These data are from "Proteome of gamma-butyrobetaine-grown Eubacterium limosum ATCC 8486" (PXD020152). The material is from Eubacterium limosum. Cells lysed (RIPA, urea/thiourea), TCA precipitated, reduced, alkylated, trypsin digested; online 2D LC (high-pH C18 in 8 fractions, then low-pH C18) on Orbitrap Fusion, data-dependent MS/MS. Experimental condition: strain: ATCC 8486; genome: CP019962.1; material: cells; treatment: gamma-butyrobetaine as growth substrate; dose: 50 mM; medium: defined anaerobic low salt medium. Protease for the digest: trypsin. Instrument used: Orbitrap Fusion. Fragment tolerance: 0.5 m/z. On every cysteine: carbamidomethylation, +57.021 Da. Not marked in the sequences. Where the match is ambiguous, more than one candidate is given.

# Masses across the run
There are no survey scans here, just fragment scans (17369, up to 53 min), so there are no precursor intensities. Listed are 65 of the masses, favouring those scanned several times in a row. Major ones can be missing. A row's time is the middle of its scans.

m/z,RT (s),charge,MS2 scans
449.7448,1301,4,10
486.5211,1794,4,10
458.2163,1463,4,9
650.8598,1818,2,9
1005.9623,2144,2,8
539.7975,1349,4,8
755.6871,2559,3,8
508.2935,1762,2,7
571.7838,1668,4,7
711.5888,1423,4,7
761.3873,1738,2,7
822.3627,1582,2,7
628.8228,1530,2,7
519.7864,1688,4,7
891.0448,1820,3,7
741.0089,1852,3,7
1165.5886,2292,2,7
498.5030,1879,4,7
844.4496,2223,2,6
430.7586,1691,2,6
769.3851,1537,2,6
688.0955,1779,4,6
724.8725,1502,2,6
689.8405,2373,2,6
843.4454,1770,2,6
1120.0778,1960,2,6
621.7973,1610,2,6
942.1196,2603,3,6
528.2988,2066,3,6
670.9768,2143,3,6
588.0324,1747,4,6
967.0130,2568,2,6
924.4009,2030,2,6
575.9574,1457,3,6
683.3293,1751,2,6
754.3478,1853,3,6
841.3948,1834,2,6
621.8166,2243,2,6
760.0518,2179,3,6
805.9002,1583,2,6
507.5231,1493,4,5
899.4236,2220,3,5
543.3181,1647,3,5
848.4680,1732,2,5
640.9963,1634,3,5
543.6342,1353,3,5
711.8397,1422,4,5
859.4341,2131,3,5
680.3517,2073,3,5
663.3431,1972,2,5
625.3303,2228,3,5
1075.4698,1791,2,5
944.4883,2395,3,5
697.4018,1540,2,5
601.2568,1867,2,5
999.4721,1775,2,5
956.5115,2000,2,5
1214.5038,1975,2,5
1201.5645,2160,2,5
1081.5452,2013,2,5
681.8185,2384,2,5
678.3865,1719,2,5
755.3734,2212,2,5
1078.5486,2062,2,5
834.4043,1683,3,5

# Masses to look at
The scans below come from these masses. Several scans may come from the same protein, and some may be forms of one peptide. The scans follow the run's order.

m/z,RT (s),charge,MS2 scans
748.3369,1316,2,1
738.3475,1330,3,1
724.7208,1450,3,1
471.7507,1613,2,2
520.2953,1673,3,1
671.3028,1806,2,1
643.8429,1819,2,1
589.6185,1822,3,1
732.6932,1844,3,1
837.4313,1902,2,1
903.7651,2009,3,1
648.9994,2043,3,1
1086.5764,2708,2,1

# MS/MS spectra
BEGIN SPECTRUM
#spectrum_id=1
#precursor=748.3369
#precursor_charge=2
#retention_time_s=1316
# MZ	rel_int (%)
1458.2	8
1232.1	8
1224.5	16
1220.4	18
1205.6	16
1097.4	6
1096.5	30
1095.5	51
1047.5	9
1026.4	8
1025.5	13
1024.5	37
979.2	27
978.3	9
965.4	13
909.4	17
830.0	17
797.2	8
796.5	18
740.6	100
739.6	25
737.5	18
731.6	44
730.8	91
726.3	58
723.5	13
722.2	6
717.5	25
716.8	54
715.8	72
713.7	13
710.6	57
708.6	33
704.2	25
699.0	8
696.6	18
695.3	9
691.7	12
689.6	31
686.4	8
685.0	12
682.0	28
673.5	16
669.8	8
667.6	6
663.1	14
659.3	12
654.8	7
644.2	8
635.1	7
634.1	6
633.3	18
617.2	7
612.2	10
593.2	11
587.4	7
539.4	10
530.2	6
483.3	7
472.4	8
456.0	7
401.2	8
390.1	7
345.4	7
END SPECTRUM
Match: SGQQADLYDQNEK - 0.99
From: FAD-dependent oxidoreductase (B2M23_19180, A0AAC9QXS3)
Matched peaks: 390.1 [y3]; 633.3 [y5]; 796.5 [y6]; 909.4 [y7]; 1024.5 [y8]; 1095.5 [y9]; 401.2 [b4]; 472.4 [b5]; 587.4 [b6]; 978.3 [b9]; 1220.4 [b11]; 1205.6 [y10-H2O]; 739.6 [parent-H2O(2+)]; 634.1 [y5 isotope]; 1025.5 [y8 isotope]; 1096.5 [y9 isotope]

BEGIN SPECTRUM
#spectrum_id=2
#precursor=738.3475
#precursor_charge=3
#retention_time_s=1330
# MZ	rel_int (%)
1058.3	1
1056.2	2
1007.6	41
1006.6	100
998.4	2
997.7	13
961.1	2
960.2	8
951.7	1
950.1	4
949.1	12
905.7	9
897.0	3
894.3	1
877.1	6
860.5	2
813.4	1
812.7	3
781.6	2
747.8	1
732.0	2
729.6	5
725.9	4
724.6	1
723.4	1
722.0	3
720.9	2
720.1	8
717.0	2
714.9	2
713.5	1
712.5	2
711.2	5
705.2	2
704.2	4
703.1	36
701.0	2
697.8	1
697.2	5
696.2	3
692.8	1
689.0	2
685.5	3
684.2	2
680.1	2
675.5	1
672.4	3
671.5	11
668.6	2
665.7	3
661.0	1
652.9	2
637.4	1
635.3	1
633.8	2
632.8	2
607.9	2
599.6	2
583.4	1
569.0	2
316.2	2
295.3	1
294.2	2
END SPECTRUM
Match: no peptide assigned

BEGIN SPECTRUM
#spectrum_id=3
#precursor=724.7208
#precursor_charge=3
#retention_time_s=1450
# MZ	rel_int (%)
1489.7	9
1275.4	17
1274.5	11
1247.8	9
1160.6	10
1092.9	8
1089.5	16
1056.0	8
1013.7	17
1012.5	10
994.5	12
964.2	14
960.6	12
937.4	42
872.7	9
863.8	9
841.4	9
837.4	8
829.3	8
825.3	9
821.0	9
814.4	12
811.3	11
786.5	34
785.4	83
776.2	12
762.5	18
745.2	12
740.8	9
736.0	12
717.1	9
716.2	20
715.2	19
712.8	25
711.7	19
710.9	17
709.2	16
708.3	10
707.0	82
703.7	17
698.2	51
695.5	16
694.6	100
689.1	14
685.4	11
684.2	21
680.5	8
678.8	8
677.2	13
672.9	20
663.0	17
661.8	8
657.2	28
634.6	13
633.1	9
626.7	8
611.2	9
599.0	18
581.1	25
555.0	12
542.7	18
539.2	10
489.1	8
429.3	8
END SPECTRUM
Match: DALEAFEEALANITPVLEVK - 0.99
From: Small ribosomal subunit protein uS7 (rpsG, A0AAC9QSQ9)
Matched peaks: 684.2 [y6]; 785.4 [y7]; 1012.5 [y9]; 542.7 [y10(2+)]; 599.0 [y11(2+)]; 634.6 [y12(2+)]; 837.4 [y15(2+)]; 872.7 [y16(2+)]; 937.4 [y17(2+)]; 429.3 [b4]; 776.2 [b7]; 489.1 [b9(2+)]; 1089.5 [b10]; 1160.6 [b11]; 581.1 [b11(2+)]; 1274.5 [b12]; 694.6 [b13(2+)]; 745.2 [b14(2+)]; 964.2 [b18(2+)]; 1013.7 [b19(2+)]; 994.5 [y9-H2O]; 736.0 [b14-H2O(2+)]; 786.5 [y7 isotope]

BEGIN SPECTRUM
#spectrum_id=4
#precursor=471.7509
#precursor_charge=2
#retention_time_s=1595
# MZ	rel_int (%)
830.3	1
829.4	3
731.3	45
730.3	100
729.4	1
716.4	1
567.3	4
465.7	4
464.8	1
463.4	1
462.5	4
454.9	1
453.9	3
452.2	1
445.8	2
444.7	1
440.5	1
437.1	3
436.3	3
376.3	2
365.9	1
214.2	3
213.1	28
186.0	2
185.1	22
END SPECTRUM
Match: IVYDAFSK - 0.99
From: Small ribosomal subunit protein uS7 (rpsG, A0AAC9QSQ9)
Matched peaks: 567.3 [y5]; 730.3 [y6]; 829.4 [y7]; 213.1 [b2]; 185.1 [a2]; 731.3 [y6 isotope]; 830.3 [y7 isotope]

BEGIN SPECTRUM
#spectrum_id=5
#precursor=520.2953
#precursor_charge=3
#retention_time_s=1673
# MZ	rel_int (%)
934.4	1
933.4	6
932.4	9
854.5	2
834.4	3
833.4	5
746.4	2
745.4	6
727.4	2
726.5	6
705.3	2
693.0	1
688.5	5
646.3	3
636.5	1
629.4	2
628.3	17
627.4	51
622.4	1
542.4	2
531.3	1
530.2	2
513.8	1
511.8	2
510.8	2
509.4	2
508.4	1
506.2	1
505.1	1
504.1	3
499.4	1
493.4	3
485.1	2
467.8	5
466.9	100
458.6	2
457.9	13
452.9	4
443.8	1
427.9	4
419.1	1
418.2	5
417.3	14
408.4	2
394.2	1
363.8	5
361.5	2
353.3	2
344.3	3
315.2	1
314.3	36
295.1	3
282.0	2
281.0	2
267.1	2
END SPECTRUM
Match: RVGGATYQVPIEIR - 0.99
From: Small ribosomal subunit protein uS7 (rpsG, A0AAC9QSQ9)
Matched peaks: 627.4 [y5]; 314.3 [y5(2+)]; 726.5 [y6]; 363.8 [y6(2+)]; 854.5 [y7]; 427.9 [y7(2+)]; 509.4 [y8(2+)]; 705.3 [b7]; 833.4 [b8]; 932.4 [b9]; 466.9 [b9(2+)]; 295.1 [b3-H2O]; 344.3 [b7-H2O(2+)]; 457.9 [b9-H2O(2+)]; 417.3 [b8(2+) or y3]; 628.3 [y5 isotope]; 727.4 [y6 isotope]; 834.4 [b8 isotope]; 933.4 [b9 isotope]

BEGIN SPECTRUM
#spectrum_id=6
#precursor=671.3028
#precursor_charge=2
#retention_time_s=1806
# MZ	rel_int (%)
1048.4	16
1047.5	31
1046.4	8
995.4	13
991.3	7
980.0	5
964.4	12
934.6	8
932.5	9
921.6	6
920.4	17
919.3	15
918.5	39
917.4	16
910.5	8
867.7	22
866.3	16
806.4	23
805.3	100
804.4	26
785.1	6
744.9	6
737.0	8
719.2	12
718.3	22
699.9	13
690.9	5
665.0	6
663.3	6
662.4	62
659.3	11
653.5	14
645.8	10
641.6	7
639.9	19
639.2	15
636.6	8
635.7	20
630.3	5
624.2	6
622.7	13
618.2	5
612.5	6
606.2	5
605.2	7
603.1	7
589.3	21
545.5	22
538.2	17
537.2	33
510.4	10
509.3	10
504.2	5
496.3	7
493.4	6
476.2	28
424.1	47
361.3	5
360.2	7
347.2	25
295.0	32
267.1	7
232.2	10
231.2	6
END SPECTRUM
Match: M(+15.99)FEISELEN(+0.98)GR - 0.98
From: Anti-sigma factor antagonist (B2M23_11780, A0AAC9QUH5)
Matched peaks: 232.2 [y2]; 347.2 [y3]; 476.2 [y4]; 589.3 [y5]; 718.3 [y6]; 805.3 [y7]; 918.5 [y8]; 1047.5 [y9]; 295.0 [b2]; 424.1 [b3]; 537.2 [b4]; 624.2 [b5]; 866.3 [b7]; 995.4 [b8]; 267.1 [a2]; 509.3 [a4]; 662.4 [parent-H2O(2+)]; 719.2 [y6 isotope]; 806.4 [y7 isotope]; 1048.4 [y9 isotope]

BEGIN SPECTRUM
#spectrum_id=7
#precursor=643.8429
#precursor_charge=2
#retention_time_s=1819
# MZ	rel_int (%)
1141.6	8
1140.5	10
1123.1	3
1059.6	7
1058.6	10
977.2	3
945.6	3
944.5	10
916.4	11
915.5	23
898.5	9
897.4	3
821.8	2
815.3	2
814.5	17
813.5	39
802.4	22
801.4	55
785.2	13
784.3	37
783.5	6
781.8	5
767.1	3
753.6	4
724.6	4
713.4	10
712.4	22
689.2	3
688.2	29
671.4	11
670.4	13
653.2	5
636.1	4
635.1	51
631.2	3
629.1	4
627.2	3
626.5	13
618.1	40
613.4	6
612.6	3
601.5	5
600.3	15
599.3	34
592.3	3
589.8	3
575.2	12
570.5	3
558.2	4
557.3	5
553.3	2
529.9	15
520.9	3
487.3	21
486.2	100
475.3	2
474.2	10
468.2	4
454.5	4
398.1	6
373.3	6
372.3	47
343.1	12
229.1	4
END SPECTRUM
Match: DLNMTLINPQK - 0.99
From: Anti-sigma factor antagonist (B2M23_11780, A0AAC9QUH5)
Matched peaks: 372.3 [y3]; 486.2 [y4]; 599.3 [y5]; 712.4 [y6]; 813.5 [y7]; 944.5 [y8]; 1058.6 [y9]; 529.9 [y9(2+)]; 229.1 [b2]; 343.1 [b3]; 474.2 [b4]; 575.2 [b5]; 688.2 [b6]; 801.4 [b7]; 915.5 [b8]; 1140.5 [b10]; 468.2 [y4-H2O]; 557.3 [b5-H2O]; 670.4 [b6-H2O]; 783.5 [b7-H2O]; 897.4 [b8-H2O]; 898.5 [b8-NH3]; 635.1 [parent-H2O(2+)]; 373.3 [y3 isotope]; 475.3 [b4 isotope]; 487.3 [y4 isotope]; 600.3 [y5 isotope]; 689.2 [b6 isotope]; 713.4 [y6 isotope]; 802.4 [b7 isotope]; 814.5 [y7 isotope]; 916.4 [b8 isotope]; 945.6 [y8 isotope]; 1059.6 [y9 isotope]; 1141.6 [b10 isotope]

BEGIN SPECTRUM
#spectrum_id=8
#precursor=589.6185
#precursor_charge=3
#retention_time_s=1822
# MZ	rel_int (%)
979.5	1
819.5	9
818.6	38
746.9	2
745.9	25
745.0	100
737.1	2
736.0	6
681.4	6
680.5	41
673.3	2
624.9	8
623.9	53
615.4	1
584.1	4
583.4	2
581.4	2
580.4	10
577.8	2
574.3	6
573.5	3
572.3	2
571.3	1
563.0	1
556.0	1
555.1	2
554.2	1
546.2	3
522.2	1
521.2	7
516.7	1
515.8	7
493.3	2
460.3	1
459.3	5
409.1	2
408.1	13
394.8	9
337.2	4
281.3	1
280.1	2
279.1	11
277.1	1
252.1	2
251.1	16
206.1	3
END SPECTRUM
Match: MFEISELEN(+0.98)GREGVR - 0.99
From: Anti-sigma factor antagonist (B2M23_11780, A0AAC9QUH5)
Matched peaks: 337.2 [y6(2+)]; 394.8 [y7(2+)]; 459.3 [y8(2+)]; 515.8 [y9(2+)]; 580.4 [y10(2+)]; 623.9 [y11(2+)]; 680.5 [y12(2+)]; 745.0 [y13(2+)]; 818.6 [y14(2+)]; 546.2 [y14(3+)]; 279.1 [b2]; 408.1 [b3]; 521.2 [b4]; 736.0 [y13-H2O(2+)]; 251.1 [a2]; 493.3 [a4]; 409.1 [b3 isotope]; 522.2 [b4 isotope]

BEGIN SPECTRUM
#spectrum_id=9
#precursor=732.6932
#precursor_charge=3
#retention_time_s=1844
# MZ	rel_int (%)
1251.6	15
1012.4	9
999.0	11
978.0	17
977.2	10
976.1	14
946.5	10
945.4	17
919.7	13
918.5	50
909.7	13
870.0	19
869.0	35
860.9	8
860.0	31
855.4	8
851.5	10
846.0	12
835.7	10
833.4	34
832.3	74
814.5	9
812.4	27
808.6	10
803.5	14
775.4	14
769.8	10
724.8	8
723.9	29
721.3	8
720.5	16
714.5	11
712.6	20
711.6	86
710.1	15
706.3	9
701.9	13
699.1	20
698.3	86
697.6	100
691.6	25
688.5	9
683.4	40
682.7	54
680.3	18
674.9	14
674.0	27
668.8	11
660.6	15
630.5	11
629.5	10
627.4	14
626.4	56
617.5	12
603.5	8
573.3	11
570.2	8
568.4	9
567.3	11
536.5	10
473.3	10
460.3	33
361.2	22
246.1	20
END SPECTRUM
Match: LECGREETLYIGDSLVDAR - 0.99
From: Serine kinase (B2M23_04605, A0AAC9QSM1)
Matched peaks: 246.1 [y2]; 361.2 [y3]; 460.3 [y4]; 573.3 [y5]; 775.4 [y7]; 832.3 [y8]; 945.4 [y9]; 473.3 [y9(2+)]; 1251.6 [b10]; 626.4 [b10(2+)]; 682.7 [b11(2+)]; 711.6 [b12(2+)]; 812.4 [b14(2+)]; 918.5 [b16(2+)]; 976.1 [b17(2+)]; 617.5 [b10-H2O(2+)]; 674.0 [b11-H2O(2+)]; 803.5 [b14-H2O(2+)]; 909.7 [b16-H2O(2+)]; 860.0 [b15-H2O(2+) or y15-H2O(2+)]; 869.0 [y15(2+) or b15(2+)]; 833.4 [y8 isotope]; 946.5 [y9 isotope]

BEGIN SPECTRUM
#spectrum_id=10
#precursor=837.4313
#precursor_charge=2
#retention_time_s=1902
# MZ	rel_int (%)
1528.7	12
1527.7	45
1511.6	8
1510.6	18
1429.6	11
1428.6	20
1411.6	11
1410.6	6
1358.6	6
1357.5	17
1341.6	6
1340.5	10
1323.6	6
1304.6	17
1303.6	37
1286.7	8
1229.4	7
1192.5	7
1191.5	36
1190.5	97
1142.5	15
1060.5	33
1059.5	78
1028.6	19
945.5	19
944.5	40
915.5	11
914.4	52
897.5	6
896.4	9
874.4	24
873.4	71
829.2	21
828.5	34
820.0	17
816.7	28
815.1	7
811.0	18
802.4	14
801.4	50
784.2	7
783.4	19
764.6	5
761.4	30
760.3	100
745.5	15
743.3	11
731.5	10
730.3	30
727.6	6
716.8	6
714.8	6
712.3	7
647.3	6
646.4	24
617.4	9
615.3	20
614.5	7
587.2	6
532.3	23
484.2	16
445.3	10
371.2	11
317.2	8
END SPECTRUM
Match: LAGEIMDALNNSGAAVK - 0.99
From: Small ribosomal subunit protein uS7 (rpsG, A0AAC9QSQ9)
Matched peaks: 317.2 [y3]; 445.3 [y5]; 532.3 [y6]; 646.4 [y7]; 760.3 [y8]; 873.4 [y9]; 944.5 [y10]; 1059.5 [y11]; 1190.5 [y12]; 1303.6 [y13]; 716.8 [y14(2+)]; 745.5 [y15(2+)]; 371.2 [b4]; 484.2 [b5]; 615.3 [b6]; 730.3 [b7]; 801.4 [b8]; 914.4 [b9]; 1028.6 [b10]; 1142.5 [b11]; 1229.4 [b12]; 1357.5 [b14]; 1428.6 [b15]; 1527.7 [b16]; 743.3 [y8-NH3]; 712.3 [b7-H2O]; 783.4 [b8-H2O]; 896.4 [b9-H2O]; 1340.5 [b14-NH3]; 1410.6 [b15-H2O]; 1411.6 [b15-NH3]; 1510.6 [b16-NH3]; 1286.7 [b13 or y13-NH3]; 828.5 [parent-H2O(2+)]; 647.3 [y7 isotope]; 731.5 [b7 isotope]; 761.4 [y8 isotope]; 784.2 [b8-H2O isotope]; 802.4 [b8 isotope]; 874.4 [y9 isotope]; 897.5 [b9-H2O isotope]; 915.5 [b9 isotope]; 945.5 [y10 isotope]; 1060.5 [y11 isotope]; 1191.5 [y12 isotope]; 1304.6 [y13 isotope]; 1341.6 [b14-NH3 isotope]; 1358.6 [b14 isotope]; 1429.6 [b15 isotope]; 1511.6 [b16-NH3 isotope]; 1528.7 [b16 isotope]

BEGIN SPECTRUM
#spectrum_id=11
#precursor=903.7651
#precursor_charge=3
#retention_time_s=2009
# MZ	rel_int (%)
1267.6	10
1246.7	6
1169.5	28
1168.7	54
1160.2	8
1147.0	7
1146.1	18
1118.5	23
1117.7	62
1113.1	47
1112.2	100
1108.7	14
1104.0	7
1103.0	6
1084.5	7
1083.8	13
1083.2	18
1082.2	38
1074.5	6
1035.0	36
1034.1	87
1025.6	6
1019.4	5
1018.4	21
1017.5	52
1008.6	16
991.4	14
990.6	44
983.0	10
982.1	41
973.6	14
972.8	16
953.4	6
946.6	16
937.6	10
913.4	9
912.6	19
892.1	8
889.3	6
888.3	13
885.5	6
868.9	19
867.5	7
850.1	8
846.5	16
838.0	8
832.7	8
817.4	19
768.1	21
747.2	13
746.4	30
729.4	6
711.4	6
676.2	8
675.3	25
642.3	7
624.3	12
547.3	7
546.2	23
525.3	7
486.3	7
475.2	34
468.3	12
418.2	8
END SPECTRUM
Match: no reliable match

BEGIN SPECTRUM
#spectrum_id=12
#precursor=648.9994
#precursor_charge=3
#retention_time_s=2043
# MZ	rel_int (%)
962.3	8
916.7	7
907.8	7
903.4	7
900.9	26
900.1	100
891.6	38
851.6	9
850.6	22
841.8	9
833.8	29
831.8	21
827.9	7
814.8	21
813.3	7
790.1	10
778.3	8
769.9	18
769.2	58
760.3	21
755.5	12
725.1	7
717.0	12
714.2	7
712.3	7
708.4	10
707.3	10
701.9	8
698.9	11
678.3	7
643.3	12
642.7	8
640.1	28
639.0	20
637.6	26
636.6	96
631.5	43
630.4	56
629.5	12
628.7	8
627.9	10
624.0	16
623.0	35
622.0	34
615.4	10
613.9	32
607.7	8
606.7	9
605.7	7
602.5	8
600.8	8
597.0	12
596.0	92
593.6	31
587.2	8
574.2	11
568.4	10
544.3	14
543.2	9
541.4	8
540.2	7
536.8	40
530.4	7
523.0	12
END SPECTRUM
Against scan 10, the neutral mass is about 271.13 Da heavier. Shared peaks include scan 10's y8 and y14(2+). Moved by the same mass: scan 10's b5 to 755.5 (b7 here).
Match: DRLAGEIMDALNNSGAAVK - 0.99
From: Small ribosomal subunit protein uS7 (rpsG, A0AAC9QSQ9)
Matched peaks: 760.3 [y8]; 530.4 [y11(2+)]; 596.0 [y12(2+)]; 717.0 [y14(2+)]; 755.5 [b7]; 536.8 [b10(2+)]; 593.6 [b11(2+)]; 707.3 [b13(2+)]; 814.8 [b16(2+)]; 850.6 [b17(2+)]; 900.1 [b18(2+)]

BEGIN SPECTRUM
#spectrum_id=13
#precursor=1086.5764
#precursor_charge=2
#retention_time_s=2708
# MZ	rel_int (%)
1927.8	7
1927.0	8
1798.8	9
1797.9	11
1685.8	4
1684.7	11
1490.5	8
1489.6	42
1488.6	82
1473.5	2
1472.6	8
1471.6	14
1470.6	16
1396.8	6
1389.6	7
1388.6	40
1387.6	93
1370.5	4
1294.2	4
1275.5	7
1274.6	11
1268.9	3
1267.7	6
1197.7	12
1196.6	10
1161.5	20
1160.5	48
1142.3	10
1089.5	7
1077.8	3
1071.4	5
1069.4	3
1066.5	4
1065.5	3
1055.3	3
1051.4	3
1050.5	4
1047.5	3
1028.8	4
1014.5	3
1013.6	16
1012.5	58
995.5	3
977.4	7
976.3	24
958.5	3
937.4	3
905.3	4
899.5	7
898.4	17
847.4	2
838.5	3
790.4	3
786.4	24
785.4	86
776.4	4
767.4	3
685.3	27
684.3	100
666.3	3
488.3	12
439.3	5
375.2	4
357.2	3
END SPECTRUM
Same neutral mass as scan 3, in a different charge state, but 21 min later. The peaks in common include that scan's b7, b10, b11, b12, y6, y7 and y9.
Match: DALEAFEEALANITPVLEVK - 0.99
From: Small ribosomal subunit protein uS7 (rpsG, A0AAC9QSQ9)
Matched peaks: 375.2 [y3]; 488.3 [y4]; 684.3 [y6]; 785.4 [y7]; 898.4 [y8]; 1012.5 [y9]; 1196.6 [y11]; 1267.7 [y12]; 1396.8 [y13]; 776.4 [b7]; 905.3 [b8]; 976.3 [b9]; 1089.5 [b10]; 1160.5 [b11]; 1274.6 [b12]; 1387.6 [b13]; 1488.6 [b14]; 1684.7 [b16]; 1797.9 [b17]; 1927.0 [b18]; 357.2 [y3-H2O]; 666.3 [y6-H2O]; 767.4 [y7-H2O]; 995.5 [y9-NH3]; 1065.5 [y10-H2O]; 1066.5 [y10-NH3]; 958.5 [b9-H2O]; 1071.4 [b10-H2O]; 1142.3 [b11-H2O]; 1370.5 [b13-NH3]; 1470.6 [b14-H2O]; 685.3 [y6 isotope]; 786.4 [y7 isotope]; 899.5 [y8 isotope]; 977.4 [b9 isotope]; 1013.6 [y9 isotope]; 1161.5 [b11 isotope]; 1268.9 [y12 isotope]; 1275.5 [b12 isotope]; 1388.6 [b13 isotope]; 1489.6 [b14 isotope]; 1685.8 [b16 isotope]; 1798.8 [b17 isotope]; 1927.8 [b18 isotope]

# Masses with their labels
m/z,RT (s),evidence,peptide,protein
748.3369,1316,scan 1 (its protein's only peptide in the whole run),SGQQADLYDQNEK,FAD-dependent oxidoreductase (A0AAC9QXS3) (rests on one peptide)
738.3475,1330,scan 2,unlabelled,-
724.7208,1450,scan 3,DALEAFEEALANITPVLEVK,rpsG
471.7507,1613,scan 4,IVYDAFSK,rpsG
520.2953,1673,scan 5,RVGGATYQVPIEIR,rpsG
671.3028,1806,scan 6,M(+15.99)FEISELEN(+0.98)GR,Anti-sigma factor antagonist (A0AAC9QUH5)
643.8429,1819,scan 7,DLNMTLINPQK,Anti-sigma factor antagonist (A0AAC9QUH5)
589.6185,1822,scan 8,MFEISELEN(+0.98)GREGVR,Anti-sigma factor antagonist (A0AAC9QUH5)
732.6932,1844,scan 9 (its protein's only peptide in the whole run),LECGREETLYIGDSLVDAR,Serine kinase (A0AAC9QSM1) (rests on one peptide)
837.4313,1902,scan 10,LAGEIMDALNNSGAAVK,rpsG
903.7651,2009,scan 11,unlabelled,-
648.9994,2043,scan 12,DRLAGEIMDALNNSGAAVK,rpsG
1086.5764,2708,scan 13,DALEAFEEALANITPVLEVK,rpsG

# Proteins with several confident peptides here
- Scans 3, 4, 5, 10, 12 and 13: 5 peptides of Small ribosomal subunit protein uS7 (rpsG, A0AAC9QSQ9). These scans cover residues 42-49, 57-76, 79-92 and 118-136 of its 156 residues.
- Scans 6, 7 and 8: 3 peptides of Anti-sigma factor antagonist (B2M23_11780, A0AAC9QUH5). These scans cover residues 1-15 and 72-82 of its 103 residues.